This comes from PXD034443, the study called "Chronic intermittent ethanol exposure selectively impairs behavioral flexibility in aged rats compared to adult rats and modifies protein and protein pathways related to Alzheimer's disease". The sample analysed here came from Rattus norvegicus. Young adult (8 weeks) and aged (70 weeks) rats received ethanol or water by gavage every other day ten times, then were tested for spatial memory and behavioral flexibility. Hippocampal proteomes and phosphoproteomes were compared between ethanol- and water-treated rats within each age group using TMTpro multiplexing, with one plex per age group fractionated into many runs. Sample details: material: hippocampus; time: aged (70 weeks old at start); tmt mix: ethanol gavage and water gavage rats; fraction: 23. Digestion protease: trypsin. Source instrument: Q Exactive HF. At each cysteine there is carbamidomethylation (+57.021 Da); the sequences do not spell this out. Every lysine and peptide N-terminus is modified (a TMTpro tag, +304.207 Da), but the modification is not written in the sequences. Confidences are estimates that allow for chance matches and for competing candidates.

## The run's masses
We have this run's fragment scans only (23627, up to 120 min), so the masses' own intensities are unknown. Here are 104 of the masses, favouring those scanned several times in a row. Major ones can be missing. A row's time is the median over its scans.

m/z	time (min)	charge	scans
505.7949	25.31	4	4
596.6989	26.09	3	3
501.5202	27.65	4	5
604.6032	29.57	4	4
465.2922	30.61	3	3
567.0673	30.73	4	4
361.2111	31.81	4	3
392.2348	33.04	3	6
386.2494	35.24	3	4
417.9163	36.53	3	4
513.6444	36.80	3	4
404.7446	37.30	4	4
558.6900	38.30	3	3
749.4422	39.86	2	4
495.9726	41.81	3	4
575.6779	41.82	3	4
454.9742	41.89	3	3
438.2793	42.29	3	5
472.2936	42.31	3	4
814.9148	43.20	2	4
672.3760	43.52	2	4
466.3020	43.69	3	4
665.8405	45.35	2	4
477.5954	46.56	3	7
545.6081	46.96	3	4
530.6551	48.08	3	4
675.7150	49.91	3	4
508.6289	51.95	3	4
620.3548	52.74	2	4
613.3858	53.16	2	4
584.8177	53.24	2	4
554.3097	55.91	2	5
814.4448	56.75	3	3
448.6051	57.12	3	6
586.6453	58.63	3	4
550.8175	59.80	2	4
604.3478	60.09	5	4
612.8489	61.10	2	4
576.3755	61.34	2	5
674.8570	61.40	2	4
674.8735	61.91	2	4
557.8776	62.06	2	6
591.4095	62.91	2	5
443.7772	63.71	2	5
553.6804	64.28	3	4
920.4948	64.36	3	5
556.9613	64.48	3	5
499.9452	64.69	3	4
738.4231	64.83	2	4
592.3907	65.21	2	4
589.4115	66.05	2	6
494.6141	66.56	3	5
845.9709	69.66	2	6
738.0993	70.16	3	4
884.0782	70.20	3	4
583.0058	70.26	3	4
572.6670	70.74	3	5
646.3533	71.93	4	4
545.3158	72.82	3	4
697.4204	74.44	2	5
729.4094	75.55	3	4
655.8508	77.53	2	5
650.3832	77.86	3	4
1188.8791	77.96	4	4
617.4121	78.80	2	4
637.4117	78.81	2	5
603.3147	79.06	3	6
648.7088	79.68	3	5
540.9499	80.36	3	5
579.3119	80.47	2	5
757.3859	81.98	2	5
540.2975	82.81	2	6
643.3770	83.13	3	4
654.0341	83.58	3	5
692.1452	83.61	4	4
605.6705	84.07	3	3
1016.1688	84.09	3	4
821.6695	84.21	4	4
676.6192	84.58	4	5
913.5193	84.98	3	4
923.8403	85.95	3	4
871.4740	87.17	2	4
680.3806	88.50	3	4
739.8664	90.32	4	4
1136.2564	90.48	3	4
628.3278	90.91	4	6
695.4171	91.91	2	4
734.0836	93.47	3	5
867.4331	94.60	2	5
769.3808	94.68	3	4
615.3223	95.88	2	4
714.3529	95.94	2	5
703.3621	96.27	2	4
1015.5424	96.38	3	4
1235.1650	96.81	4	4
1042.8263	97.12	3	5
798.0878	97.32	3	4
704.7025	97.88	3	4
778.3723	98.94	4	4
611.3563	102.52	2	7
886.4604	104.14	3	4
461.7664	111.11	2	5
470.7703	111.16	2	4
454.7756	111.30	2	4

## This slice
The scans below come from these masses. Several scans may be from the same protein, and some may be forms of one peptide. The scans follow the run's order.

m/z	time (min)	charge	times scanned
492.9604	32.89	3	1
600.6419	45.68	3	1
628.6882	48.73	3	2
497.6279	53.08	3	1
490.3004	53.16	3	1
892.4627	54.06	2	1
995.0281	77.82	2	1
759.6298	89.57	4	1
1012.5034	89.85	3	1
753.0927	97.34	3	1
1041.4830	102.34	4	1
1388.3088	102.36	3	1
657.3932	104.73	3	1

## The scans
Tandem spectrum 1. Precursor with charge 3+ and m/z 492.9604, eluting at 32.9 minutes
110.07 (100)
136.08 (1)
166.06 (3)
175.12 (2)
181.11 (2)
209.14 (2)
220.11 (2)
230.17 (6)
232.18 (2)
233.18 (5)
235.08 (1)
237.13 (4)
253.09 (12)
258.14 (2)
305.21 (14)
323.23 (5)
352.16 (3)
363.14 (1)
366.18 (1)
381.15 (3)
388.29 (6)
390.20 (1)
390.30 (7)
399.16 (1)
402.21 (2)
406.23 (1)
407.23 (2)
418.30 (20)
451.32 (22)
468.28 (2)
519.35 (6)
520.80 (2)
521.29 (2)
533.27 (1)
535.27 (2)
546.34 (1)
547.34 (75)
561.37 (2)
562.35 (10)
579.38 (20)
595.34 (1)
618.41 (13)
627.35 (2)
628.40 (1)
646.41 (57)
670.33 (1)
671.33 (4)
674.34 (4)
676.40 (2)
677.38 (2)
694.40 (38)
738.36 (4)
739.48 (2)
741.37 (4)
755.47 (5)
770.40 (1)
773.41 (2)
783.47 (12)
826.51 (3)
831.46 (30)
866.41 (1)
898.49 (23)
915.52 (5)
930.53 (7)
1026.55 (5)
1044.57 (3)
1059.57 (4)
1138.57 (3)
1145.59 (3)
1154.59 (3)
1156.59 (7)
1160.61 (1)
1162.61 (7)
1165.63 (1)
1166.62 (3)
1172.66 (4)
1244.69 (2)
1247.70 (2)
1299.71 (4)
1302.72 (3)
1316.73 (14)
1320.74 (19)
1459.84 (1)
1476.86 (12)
ID: IEVHDQK [secure, 99%]
From: Adenylate cyclase type 3 (Adcy3, P21932)
Interpreted peaks: 110.07: imm(H); 209.14: int VH-28; 237.13: int VH; 253.09: int HD; 305.21: intact tag; 352.16: int VHD; 366.18: int EVH; 381.15: int HDQ; 390.30: a1; 407.23: y4-18^2+; 418.30: b1; 451.32: y1; 519.35: a2; 521.29: y6-18^2+; 547.34: b2; 561.37: y2-18; 562.35: y2-17; 579.38: y2; 618.41: a3; 628.40: b3-18; 646.41: b3; 676.40: y3-18; 677.38: y3-17; 694.40: y3; 755.47: a4; 783.47: b4; 831.46: y4; 898.49: b5; 930.53: y5; 1026.55: b6; 1059.57: y6; 1476.86: p

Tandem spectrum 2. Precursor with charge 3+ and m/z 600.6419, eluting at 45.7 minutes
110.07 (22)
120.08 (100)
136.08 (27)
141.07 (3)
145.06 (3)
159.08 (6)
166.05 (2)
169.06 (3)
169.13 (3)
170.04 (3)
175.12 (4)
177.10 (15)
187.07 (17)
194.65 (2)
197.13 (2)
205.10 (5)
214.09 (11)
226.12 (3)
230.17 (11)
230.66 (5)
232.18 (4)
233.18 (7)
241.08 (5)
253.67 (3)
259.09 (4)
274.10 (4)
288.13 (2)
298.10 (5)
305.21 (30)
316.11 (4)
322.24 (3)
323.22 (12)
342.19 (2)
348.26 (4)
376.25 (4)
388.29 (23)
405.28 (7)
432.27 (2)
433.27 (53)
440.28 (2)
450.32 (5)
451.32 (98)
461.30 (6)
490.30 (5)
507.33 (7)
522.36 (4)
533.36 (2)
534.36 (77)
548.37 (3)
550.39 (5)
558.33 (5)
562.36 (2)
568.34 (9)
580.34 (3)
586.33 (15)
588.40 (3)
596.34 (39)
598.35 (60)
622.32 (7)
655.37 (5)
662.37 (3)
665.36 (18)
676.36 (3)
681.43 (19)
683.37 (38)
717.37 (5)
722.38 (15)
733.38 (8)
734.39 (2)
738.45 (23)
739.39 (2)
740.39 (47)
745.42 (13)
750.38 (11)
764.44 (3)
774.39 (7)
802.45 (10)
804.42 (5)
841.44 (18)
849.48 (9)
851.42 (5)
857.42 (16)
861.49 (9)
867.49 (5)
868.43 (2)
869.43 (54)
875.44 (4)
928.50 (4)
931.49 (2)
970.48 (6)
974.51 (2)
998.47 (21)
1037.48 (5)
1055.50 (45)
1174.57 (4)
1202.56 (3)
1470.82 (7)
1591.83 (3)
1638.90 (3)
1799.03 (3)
ID: QYSGEEGFM(+15.99)K [secure, 99%]
From: Unconventional myosin-Va (Myo5a, Q9QYF3)
Interpreted peaks: 120.08: imm(F); 136.08: imm(Y); 145.06: int SG; 159.08: int GE-28; 169.06: int GE-18; 177.10: int GF-28; 187.07: int GE; 205.10: int GF; 241.08: int EE-18; 259.09: int EE; 274.10: int SGE; 298.10: int GEE-18; 305.21: intact tag; 316.11: int GEE; 405.28: a1; 433.27: b1; 451.32: y1; 534.36: y2-64; 568.34: a2; 580.34: y2-18; 596.34: b2; 598.35: y2; 655.37: a3; 665.36: b3-18; 681.43: y3-64; 683.37: b3; 722.38: b4-18; 738.45: y4-64; 740.39: b4; 745.42: y3; 802.45: y4; 841.44: a5; 851.42: b5-18; 867.49: y5-64; 869.43: b5; 931.49: y5; 970.48: a6; 998.47: b6; 1037.48: b7-18; 1055.50: b7; 1174.57: a8; 1202.56: b8

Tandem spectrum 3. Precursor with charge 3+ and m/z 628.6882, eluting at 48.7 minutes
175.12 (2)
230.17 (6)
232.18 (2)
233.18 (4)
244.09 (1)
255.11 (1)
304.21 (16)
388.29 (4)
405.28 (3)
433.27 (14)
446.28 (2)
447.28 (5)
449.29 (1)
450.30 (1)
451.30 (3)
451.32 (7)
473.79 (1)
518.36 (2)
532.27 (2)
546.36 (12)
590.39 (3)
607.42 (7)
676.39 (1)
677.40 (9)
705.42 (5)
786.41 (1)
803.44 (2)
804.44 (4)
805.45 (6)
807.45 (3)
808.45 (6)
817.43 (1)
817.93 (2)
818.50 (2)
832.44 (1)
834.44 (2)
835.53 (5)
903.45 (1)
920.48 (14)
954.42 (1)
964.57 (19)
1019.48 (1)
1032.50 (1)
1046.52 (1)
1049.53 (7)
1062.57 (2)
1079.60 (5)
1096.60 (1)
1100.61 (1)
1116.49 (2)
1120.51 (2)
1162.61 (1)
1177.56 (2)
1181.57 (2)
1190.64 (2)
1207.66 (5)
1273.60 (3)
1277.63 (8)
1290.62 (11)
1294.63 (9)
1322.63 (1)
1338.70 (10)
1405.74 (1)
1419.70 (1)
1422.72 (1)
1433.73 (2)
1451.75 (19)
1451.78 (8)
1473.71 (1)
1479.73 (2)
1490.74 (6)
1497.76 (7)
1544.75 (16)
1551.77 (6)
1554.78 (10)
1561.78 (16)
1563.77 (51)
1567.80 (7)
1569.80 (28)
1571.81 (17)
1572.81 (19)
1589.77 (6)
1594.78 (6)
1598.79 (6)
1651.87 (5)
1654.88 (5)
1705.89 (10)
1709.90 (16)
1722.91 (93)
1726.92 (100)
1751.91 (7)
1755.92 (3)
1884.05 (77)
ID: QLMQDELDRK [secure, 99%]
From: Unconventional myosin-Va (Myo5a, Q9QYF3)
Interpreted peaks: 304.21: y2^2+; 405.28: a1; 433.27: b1; 451.32: y1; 473.79: y5-18^2+; 518.36: a2; 546.36: b2; 590.39: y2-17; 607.42: y2; 677.40: b3; 705.42: y3-17; 805.45: b4; 818.50: y4-17; 835.53: y4; 903.45: b5-17; 920.48: b5; 964.57: y5; 1032.50: b6-17; 1049.53: b6; 1062.57: y6-17; 1079.60: y6; 1162.61: b7; 1190.64: y7-17; 1207.66: y7; 1277.63: b8; 1338.70: y8; 1405.74: a9; 1433.73: b9; 1451.78: y9; 1884.05: p

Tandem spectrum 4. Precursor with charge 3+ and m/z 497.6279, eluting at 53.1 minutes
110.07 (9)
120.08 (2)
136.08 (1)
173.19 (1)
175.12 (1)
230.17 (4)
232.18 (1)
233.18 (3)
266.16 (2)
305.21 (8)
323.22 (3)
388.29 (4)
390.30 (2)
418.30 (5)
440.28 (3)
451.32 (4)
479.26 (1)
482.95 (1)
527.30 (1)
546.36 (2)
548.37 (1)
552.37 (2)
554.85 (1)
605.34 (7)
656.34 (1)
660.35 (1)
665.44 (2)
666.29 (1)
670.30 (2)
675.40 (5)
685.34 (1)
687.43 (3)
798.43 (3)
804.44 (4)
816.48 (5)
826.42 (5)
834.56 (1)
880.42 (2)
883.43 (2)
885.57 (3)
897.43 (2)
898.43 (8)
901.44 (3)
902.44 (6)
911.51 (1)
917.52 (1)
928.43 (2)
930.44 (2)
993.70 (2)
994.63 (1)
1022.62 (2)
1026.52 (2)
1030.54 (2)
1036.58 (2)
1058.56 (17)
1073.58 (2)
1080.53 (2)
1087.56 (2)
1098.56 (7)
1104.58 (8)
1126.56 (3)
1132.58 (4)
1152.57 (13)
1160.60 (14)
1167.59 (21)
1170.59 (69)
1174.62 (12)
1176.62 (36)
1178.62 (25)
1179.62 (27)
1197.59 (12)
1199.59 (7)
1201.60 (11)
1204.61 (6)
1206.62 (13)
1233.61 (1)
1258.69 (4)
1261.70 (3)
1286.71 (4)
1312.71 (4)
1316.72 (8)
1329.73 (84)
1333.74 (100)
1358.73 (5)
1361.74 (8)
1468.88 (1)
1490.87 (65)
ID: LQEEITK plus a sodium ion in place of a proton (+21.982 Da), site not determined [uncertain, 40%]
From: Ubiquitin carboxyl-terminal hydrolase (Usp14, Q5U2N2), if the peptide is right
Interpreted peaks: 305.21: intact tag; 390.30: a1; 418.30: b1; 451.32: y1; 546.36: b2; 552.37: y2; 675.40: b3; 798.43: a4; 816.48: y4; 826.42: b4; 1073.58: y6; 1490.87: p

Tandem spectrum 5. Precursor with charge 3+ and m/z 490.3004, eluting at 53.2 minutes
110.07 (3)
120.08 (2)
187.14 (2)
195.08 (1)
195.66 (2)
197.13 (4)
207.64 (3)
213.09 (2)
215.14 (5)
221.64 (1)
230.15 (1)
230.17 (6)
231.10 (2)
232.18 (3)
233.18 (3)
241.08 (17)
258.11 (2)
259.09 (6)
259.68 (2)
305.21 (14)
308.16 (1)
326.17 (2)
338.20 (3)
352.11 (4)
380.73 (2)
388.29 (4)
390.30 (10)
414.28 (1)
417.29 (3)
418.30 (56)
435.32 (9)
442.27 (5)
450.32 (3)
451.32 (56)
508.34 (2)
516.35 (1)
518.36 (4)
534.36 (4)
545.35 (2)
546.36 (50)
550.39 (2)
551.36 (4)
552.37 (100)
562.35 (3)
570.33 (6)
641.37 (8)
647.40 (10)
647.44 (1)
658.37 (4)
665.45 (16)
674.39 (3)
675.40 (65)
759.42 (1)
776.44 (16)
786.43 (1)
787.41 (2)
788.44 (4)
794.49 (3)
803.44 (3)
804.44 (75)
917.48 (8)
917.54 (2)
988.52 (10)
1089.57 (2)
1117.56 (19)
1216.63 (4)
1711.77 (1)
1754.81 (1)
ID: LQEEITK [probable, 90%]; LQEELTK [outside chance, 5%]
Mass alone cannot separate the I and L versions.
From: Ubiquitin carboxyl-terminal hydrolase (Usp14, Q5U2N2)
Interpreted peaks for the leading candidate: 187.14: int IT-28; 197.13: int IT-18; 215.14: int IT; 231.10: int EE-28; 241.08: int EE-18; 258.11: int QE; 259.09: int EE; 305.21: intact tag; 390.30: a1; 418.30: b1; 451.32: y1; 518.36: a2; 534.36: y2-18; 546.36: b2; 552.37: y2; 647.40: a3; 647.44: y3-18; 658.37: b3-17; 665.45: y3; 675.40: b3; 776.44: a4; 786.43: b4-18; 787.41: b4-17; 794.49: y4; 804.44: b4

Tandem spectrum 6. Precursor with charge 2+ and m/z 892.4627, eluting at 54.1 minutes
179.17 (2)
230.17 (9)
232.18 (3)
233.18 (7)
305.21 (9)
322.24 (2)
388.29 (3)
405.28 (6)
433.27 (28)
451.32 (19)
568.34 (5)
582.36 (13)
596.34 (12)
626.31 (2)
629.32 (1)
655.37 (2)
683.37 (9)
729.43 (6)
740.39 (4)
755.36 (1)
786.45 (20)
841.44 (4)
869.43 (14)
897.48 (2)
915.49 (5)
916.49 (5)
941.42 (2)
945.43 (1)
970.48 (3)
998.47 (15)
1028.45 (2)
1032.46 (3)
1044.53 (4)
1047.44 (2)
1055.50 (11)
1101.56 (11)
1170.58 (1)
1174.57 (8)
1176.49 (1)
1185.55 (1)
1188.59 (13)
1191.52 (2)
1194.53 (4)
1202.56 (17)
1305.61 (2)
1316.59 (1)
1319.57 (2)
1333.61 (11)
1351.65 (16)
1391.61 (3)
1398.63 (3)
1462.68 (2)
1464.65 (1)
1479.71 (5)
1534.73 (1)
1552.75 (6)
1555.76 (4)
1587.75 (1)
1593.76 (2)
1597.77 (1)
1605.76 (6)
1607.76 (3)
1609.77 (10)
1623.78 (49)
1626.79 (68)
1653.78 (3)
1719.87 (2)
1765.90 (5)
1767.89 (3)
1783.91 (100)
Relative to scan 2, the neutral mass is about 15.99 Da lighter. Recurring here: that scan's b2, b3, b4, b5, b6, b7, b8 and y1. Shifted by that mass: scan 2's y2 to 582.36, y3 to 729.43, y4 to 786.45, y5 to 915.49.
ID: QYSGEEGFMK [secure, 99%]
From: Unconventional myosin-Va (Myo5a, Q9QYF3)
Interpreted peaks: 305.21: intact tag; 405.28: a1; 433.27: b1; 451.32: y1; 568.34: a2; 582.36: y2; 596.34: b2; 655.37: a3; 683.37: b3; 729.43: y3; 740.39: b4; 786.45: y4; 841.44: a5; 869.43: b5; 897.48: y5-18; 915.49: y5; 916.49: y5 iso1; 970.48: a6; 998.47: b6; 1044.53: y6; 1055.50: b7; 1101.56: y7; 1170.58: y8-18; 1174.57: a8; 1188.59: y8; 1202.56: b8; 1305.61: a9; 1316.59: b9-17; 1333.61: b9; 1351.65: y9; 1783.91: p

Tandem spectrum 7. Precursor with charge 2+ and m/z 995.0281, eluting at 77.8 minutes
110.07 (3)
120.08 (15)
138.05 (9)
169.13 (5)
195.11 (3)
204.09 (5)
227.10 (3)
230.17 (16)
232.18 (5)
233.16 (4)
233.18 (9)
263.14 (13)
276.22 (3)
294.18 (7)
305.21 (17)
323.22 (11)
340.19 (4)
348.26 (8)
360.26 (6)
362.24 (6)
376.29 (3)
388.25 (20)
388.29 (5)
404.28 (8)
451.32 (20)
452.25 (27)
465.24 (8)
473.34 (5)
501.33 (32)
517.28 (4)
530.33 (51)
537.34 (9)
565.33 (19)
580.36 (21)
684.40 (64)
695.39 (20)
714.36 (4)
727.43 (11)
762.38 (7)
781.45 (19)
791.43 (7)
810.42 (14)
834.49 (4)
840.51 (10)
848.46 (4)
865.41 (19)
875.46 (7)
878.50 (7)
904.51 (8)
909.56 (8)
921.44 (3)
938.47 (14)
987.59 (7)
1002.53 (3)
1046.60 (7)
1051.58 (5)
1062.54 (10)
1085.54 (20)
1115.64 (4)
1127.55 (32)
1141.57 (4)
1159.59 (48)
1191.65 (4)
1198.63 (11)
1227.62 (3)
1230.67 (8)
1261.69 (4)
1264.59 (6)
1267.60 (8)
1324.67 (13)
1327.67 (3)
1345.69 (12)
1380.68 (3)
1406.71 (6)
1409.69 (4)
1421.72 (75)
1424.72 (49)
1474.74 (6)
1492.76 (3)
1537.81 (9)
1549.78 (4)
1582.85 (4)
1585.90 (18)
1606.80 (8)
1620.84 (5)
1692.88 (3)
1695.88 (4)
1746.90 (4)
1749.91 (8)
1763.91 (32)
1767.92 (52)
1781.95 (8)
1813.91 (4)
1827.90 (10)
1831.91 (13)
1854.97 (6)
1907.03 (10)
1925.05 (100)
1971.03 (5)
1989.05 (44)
ID: M(+15.99)LPELFQDDEK [secure, 99%]
From: Unconventional myosin-Va (Myo5a, Q9QYF3)
Interpreted peaks: 120.08: imm(F); 305.21: intact tag; 340.19: int LPE; 451.32: y1; 452.25: b1; 501.33: b2-64; 537.34: a2; 565.33: b2; 580.36: y2; 695.39: y3; 727.43: b4-64; 791.43: b4; 810.42: y4; 840.51: b5-64; 904.51: b5; 921.44: y5-17; 938.47: y5; 987.59: b6-64; 1051.58: b6; 1085.54: y6; 1115.64: b7-64; 1198.63: y7; 1230.67: b8-64; 1327.67: y8; 1345.69: b9-64; 1406.71: y9-18; 1409.69: b9; 1424.72: y9; 1474.74: b10-64; 1537.81: y10; 1989.05: p

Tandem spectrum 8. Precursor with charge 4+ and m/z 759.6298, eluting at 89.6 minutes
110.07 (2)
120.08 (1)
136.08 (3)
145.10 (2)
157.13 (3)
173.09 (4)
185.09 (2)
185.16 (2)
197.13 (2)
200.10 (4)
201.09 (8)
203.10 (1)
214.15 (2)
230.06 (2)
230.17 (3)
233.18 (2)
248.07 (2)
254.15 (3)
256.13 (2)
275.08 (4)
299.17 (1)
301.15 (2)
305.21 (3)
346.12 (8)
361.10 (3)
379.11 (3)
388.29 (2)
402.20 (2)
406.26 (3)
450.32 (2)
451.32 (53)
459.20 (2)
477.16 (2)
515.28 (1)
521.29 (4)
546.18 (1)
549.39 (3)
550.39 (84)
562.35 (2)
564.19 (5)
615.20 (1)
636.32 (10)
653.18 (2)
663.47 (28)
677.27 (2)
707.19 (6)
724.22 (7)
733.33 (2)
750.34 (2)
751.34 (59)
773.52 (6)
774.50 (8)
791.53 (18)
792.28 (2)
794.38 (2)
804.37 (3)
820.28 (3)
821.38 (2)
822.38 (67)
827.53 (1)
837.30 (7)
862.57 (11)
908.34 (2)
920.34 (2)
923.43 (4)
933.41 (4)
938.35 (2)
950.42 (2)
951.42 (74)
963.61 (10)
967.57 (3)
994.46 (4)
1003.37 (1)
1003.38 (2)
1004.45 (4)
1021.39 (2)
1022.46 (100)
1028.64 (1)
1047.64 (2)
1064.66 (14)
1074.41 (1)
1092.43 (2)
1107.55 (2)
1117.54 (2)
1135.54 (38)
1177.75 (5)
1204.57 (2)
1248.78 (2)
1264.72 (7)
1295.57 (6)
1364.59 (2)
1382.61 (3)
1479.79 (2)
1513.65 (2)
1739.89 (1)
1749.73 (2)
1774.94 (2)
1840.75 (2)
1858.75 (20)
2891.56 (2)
ID: TDDDAEAICSMCNALTTAQIVK [secure, 99%]
From: Unconventional myosin-Va (Myo5a, Q9QYF3)
Interpreted peaks: 145.10: int TA-28; 173.09: int TA; 185.09: int TT-18; 200.10: int AQ; 201.09: int AE; 203.10: int TT; 230.06: int CS-18; 248.07: int CS; 275.08: int CN; 299.17: int NAL; 301.15: int TAQ; 305.21: intact tag; 346.12: int CNA; 361.10: int CSM-18; 379.11: int CSM; 402.20: int TTAQ; 406.26: b1; 451.32: y1; 459.20: int CNAL; 477.16: int MCNA; 521.29: b2; 550.39: y2; 636.32: b3; 663.47: y3; 733.33: b4-18; 751.34: b4; 773.52: y4-18; 774.50: y4-17; 791.53: y4; 794.38: a5; 804.37: b5-18; 822.38: b5; 862.57: y5; 923.43: a6; 933.41: b6-18; 951.42: b6; 963.61: y6; 994.46: a7; 1004.45: b7-18; 1022.46: b7; 1047.64: y7-17; 1064.66: y7; 1107.55: a8; 1117.54: b8-18; 1135.54: b8; 1177.75: y8; 1248.78: y9; 1295.57: b9; 1364.59: b10-18; 1382.61: b10; 1513.65: b11; 1840.75: b14-18; 1858.75: b14

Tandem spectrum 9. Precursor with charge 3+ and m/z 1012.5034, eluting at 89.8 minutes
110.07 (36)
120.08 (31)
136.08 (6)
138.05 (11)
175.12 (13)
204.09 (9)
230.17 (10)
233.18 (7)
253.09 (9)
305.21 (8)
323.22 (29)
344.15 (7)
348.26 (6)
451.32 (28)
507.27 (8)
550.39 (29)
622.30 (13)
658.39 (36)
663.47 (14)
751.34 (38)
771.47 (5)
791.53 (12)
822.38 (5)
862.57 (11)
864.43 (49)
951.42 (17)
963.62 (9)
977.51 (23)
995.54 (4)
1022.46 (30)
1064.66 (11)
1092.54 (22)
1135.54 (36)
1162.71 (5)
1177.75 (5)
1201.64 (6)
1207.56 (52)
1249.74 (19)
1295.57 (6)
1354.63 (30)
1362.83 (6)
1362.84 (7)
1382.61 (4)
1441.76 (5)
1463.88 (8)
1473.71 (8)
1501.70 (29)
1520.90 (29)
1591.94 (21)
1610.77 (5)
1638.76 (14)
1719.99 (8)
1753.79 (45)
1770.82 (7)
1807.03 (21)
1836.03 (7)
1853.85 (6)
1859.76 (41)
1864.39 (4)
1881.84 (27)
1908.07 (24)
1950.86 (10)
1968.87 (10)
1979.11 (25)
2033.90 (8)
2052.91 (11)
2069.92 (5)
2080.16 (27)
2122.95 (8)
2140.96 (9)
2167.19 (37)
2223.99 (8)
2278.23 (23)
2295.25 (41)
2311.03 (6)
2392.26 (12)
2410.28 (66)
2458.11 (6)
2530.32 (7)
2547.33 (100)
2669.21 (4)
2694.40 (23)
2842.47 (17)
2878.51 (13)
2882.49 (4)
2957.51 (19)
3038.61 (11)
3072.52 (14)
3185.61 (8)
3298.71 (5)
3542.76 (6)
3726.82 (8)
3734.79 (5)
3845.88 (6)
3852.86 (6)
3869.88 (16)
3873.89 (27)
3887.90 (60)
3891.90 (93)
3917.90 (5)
The same neutral mass as scan 8, at another charge and at about the same time. Recurring here: that scan's y1, y2, y3, y4, y5, y6, y7 and y8.
ID: TDDDAEAICSMCNALTTAQIVK [probable, 90%]
From: Unconventional myosin-Va (Myo5a, Q9QYF3)
Interpreted peaks: 305.21: intact tag; 451.32: y1; 550.39: y2; 663.47: y3; 751.34: b4; 791.53: y4; 822.38: b5; 862.57: y5; 951.42: b6; 963.62: y6; 1022.46: b7; 1064.66: y7; 1135.54: b8; 1177.75: y8; 1295.57: b9; 1362.83: y10; 1382.61: b10

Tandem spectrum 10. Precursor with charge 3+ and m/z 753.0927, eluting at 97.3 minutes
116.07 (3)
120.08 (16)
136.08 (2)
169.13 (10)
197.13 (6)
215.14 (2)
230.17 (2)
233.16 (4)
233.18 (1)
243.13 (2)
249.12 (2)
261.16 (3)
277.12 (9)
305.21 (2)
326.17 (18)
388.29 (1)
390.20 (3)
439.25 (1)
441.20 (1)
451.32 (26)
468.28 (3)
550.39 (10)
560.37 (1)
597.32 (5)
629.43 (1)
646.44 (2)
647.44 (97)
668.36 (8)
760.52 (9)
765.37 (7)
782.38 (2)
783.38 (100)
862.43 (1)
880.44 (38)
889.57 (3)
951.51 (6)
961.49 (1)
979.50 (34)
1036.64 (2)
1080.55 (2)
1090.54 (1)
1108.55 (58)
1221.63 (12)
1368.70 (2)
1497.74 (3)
ID: YEADPVELFEIPVK [secure, 99%]
From: Glycerophosphocholine phosphodiesterase GPCPD1 (Gpcpd1, Q80VJ4)
Interpreted peaks: 120.08: imm(F); 136.08: imm(Y); 169.13: int PV-28; 197.13: int PV; 215.14: int EL-28; 233.16: int LF-28; 243.13: int EL; 249.12: int FE-28; 261.16: int LF; 277.12: int FE; 305.21: intact tag; 326.17: int PVE; 390.20: int ELF; 439.25: int PVEL; 441.20: int DPVE; 451.32: y1; 468.28: b1; 550.39: y2; 597.32: b2; 629.43: y3-18; 647.44: y3; 668.36: b3; 760.52: y4; 765.37: b4-18; 783.38: b4; 862.43: b5-18; 880.44: b5; 889.57: y5; 951.51: a6; 961.49: b6-18; 979.50: b6; 1036.64: y6; 1080.55: a7; 1090.54: b7-18; 1108.55: b7; 1221.63: b8; 1368.70: b9; 1497.74: b10

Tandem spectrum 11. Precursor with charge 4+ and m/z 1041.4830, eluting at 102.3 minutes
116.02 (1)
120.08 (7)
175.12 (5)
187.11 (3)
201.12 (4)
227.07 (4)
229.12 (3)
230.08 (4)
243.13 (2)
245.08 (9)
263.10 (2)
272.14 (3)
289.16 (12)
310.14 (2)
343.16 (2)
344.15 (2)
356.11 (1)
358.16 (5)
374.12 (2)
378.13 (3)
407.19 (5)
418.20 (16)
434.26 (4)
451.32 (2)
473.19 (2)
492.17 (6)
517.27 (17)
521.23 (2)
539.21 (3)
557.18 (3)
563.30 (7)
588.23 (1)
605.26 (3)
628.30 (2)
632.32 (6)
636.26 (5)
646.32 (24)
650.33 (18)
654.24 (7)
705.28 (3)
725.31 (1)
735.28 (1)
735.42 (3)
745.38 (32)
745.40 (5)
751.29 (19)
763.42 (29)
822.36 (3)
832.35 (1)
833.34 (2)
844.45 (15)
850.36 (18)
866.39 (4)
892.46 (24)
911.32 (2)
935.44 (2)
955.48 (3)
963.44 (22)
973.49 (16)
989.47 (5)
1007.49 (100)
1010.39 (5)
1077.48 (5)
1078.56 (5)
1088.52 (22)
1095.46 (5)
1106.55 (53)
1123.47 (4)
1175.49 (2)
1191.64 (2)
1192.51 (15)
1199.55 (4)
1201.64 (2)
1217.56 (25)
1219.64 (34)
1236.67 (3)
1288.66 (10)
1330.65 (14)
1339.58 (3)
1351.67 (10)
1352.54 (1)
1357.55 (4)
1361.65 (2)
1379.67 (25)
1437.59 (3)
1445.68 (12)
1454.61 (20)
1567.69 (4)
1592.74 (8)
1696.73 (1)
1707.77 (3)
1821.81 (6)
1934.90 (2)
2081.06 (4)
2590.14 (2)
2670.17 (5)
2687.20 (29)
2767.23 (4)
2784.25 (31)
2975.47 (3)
ID: EESLEDVLCPPPDNDDVINDFDIEDEVVEVENR [secure, 99%]
From: Ubiquitin-like domain-containing CTD phosphatase 1 (Ublcp1, Q5FWT7)
Interpreted peaks: 120.08: imm(F); 175.12: y1; 201.12: int SL; 227.07: int ED-18; 229.12: int DI; 230.08: int DN; 243.13: int LE; 245.08: int ED; 263.10: int DF; 272.14: y2-17; 289.16: y2; 310.14: int PPD; 343.16: int IND; 344.15: int EDV; 356.11: int EDE-18; 358.16: int LED; 374.12: int EDE; 378.13: int DFD; 407.19: int PPPD; 418.20: y3; 434.26: b1; 473.19: int DIED; 492.17: int NDFD; 517.27: y4; 521.23: int PPPDN; 539.21: int PPDND; 557.18: int PDNDD; 563.30: b2; 628.30: y5-18; 632.32: b3-18; 636.26: int PPPDND; 646.32: y5; 650.33: b3; 654.24: int PPDNDD; 735.42: a4; 745.38: y6; 745.40: b4-18; 763.42: b4; 844.45: y7; 892.46: b5; 955.48: y8-18; 973.49: y8; 989.47: b6-18; 1007.49: b6; 1078.56: a7; 1088.52: y9; 1106.55: b7; 1191.64: a8; 1199.55: y10-18; 1201.64: b8-18; 1217.56: y10; 1219.64: b8; 1330.65: y11; 1351.67: a9; 1361.65: b9-18; 1379.67: b9; 1445.68: y12; 1592.74: y13; 1707.77: y14; 1821.81: y15; 1934.90: y16; 2590.14: y22; 2670.17: y23-17; 2687.20: y23; 2767.23: y24-17; 2784.25: y24

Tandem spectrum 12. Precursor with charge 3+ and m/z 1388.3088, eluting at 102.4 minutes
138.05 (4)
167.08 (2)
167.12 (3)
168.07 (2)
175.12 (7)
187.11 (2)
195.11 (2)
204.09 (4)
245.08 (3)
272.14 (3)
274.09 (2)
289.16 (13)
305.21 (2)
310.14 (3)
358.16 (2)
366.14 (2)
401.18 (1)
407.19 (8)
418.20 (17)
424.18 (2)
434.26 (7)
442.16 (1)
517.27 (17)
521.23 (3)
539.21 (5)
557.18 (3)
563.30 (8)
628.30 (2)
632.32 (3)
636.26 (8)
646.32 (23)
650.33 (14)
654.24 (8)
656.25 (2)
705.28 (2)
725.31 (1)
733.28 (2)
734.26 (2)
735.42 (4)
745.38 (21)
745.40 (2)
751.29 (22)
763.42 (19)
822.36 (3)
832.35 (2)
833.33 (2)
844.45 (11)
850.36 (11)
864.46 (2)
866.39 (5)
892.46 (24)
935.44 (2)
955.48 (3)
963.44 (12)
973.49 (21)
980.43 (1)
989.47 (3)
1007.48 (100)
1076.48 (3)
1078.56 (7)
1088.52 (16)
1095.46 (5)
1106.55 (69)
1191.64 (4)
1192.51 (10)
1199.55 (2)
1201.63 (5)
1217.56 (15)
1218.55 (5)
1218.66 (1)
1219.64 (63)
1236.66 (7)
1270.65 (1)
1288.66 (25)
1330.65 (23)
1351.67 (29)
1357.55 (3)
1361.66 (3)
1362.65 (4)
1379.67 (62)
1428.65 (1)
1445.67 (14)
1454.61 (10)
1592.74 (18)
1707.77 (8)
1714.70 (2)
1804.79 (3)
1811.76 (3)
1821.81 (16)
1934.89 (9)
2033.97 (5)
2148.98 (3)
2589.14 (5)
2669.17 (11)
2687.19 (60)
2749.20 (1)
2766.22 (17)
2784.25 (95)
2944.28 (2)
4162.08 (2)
Same neutral mass as scan 11, at another charge and at about the same time. Shared peaks include that scan's y11, y12, y13, y14, y15, y16, y23 and y24.
ID: EESLEDVLCPPPDNDDVINDFDIEDEVVEVENR [secure, 99%]
From: Ubiquitin-like domain-containing CTD phosphatase 1 (Ublcp1, Q5FWT7)
Interpreted peaks: 167.12: int PP-28; 175.12: y1; 195.11: int PP; 245.08: int ED; 272.14: y2-17; 289.16: y2; 305.21: intact tag; 310.14: int PPD; 358.16: int LED; 401.18: y3-17; 407.19: int PPPD; 418.20: y3; 424.18: int PPDN; 434.26: b1; 442.16: int PDND; 517.27: y4; 521.23: int PPPDN; 539.21: int PPDND; 557.18: int PDNDD; 563.30: b2; 628.30: y5-18; 632.32: b3-18; 636.26: int PPPDND; 646.32: y5; 650.33: b3; 654.24: int PPDNDD; 656.25: int PDNDDV; 735.42: a4; 745.38: y6; 745.40: b4-18; 763.42: b4; 844.45: y7; 864.46: a5; 892.46: b5; 955.48: y8-18; 973.49: y8; 989.47: b6-18; 1007.48: b6; 1078.56: a7; 1088.52: y9; 1106.55: b7; 1191.64: a8; 1199.55: y10-18; 1201.63: b8-18; 1217.56: y10; 1219.64: b8; 1330.65: y11; 1351.67: a9; 1361.66: b9-18; 1379.67: b9; 1428.65: y12-17; 1445.67: y12; 1592.74: y13; 1707.77: y14; 1804.79: y15-17; 1821.81: y15; 1934.89: y16; 2033.97: y17; 2148.98: y18; 2669.17: y23-18; 2687.19: y23; 2766.22: y24-18; 2784.25: y24; 2944.28: y25

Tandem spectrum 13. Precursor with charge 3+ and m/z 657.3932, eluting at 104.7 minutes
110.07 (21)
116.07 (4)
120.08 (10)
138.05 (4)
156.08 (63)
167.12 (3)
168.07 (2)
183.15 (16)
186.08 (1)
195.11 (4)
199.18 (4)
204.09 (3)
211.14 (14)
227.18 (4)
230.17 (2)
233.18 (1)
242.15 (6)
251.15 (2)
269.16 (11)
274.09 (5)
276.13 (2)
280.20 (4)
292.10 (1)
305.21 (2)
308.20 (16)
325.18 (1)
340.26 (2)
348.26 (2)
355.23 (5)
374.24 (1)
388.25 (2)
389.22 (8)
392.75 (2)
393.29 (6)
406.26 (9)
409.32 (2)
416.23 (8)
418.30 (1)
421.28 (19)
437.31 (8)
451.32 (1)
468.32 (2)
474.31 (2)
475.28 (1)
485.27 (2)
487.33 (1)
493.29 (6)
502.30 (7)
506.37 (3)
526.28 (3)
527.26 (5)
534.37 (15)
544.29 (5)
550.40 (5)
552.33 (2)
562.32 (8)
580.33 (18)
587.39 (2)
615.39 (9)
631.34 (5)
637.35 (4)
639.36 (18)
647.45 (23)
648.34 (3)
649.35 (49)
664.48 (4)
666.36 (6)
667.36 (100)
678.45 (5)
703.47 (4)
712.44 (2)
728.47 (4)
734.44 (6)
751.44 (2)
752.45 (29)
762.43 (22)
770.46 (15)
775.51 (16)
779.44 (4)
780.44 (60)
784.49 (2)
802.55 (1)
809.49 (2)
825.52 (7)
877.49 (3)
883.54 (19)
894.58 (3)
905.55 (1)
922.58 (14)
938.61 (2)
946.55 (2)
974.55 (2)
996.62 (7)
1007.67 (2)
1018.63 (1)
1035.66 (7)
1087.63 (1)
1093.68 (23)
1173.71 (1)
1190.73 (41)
ID: TSSSIPPIILLQFLH [secure, 99%]
From: Ubiquitin carboxyl-terminal hydrolase (Usp14, Q5U2N2)
Interpreted peaks: 110.07: imm(H); 120.08: imm(F); 156.08: y1; 167.12: int PP-28; 183.15: int IP-28; 195.11: int PP; 199.18: int II-28; 211.14: int IP; 227.18: int II; 242.15: int LQ; 251.15: y2-18; 269.16: y2; 276.13: int QF; 305.21: intact tag; 308.20: int IPP; 340.26: int IIL; 355.23: int LLQ; 389.22: int LQF; 406.26: b1; 416.23: y3; 421.28: int IPPI; 437.31: int PIIL; 468.32: int ILLQ; 475.28: b2-18; 493.29: b2; 502.30: int LLQF; 526.28: y4-18; 527.26: y4-17; 534.37: int PPIIL; 544.29: y4; 550.40: int PIILL; 552.33: a3; 562.32: b3-18; 580.33: b3; 639.36: a4; 647.45: int PPIILL; 649.35: b4-18; 667.36: b4; 678.45: int PIILLQ; 752.45: a5; 762.43: b5-18; 770.46: y6; 780.44: b5; 877.49: b6; 883.54: y7; 946.55: a7; 974.55: b7; 996.62: y8; 1087.63: b8; 1093.68: y9; 1173.71: y10-17; 1190.73: y10

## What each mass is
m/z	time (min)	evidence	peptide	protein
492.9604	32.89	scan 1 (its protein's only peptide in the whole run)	IEVHDQK	Adcy3 (rests on one peptide)
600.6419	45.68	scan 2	QYSGEEGFM(+15.99)K	Myo5a
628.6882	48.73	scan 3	QLMQDELDRK	Myo5a
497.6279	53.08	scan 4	LQEEITK, carrying a sodium ion in place of a proton (+21.982 Da) at an undetermined site (only a guess)	Usp14, if the peptide is right
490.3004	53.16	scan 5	LQEEITK	Usp14
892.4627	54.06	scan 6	QYSGEEGFMK	Myo5a
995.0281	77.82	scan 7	M(+15.99)LPELFQDDEK	Myo5a
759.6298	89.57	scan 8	TDDDAEAICSMCNALTTAQIVK	Myo5a
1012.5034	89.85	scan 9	TDDDAEAICSMCNALTTAQIVK	Myo5a
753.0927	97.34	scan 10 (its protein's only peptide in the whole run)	YEADPVELFEIPVK	Gpcpd1 (rests on one peptide)
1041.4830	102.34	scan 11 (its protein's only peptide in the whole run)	EESLEDVLCPPPDNDDVINDFDIEDEVVEVENR	Ublcp1 (rests on one peptide)
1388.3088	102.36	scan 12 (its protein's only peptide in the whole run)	EESLEDVLCPPPDNDDVINDFDIEDEVVEVENR	Ublcp1 (rests on one peptide)
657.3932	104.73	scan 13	TSSSIPPIILLQFLH	Usp14

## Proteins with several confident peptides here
- Scans 2, 3, 6, 7, 8 and 9: 4 peptides of Unconventional myosin-Va (Myo5a, Q9QYF3). These scans cover residues 587-597, 1170-1179, 1543-1552 and 1733-1754 of its 1828 residues.
- Scans 5 and 13: 2 peptides of Ubiquitin carboxyl-terminal hydrolase (Usp14, Q5U2N2). These scans cover residues 166-180 and 294-300 of its 493 residues. Scan 4 may belong here too.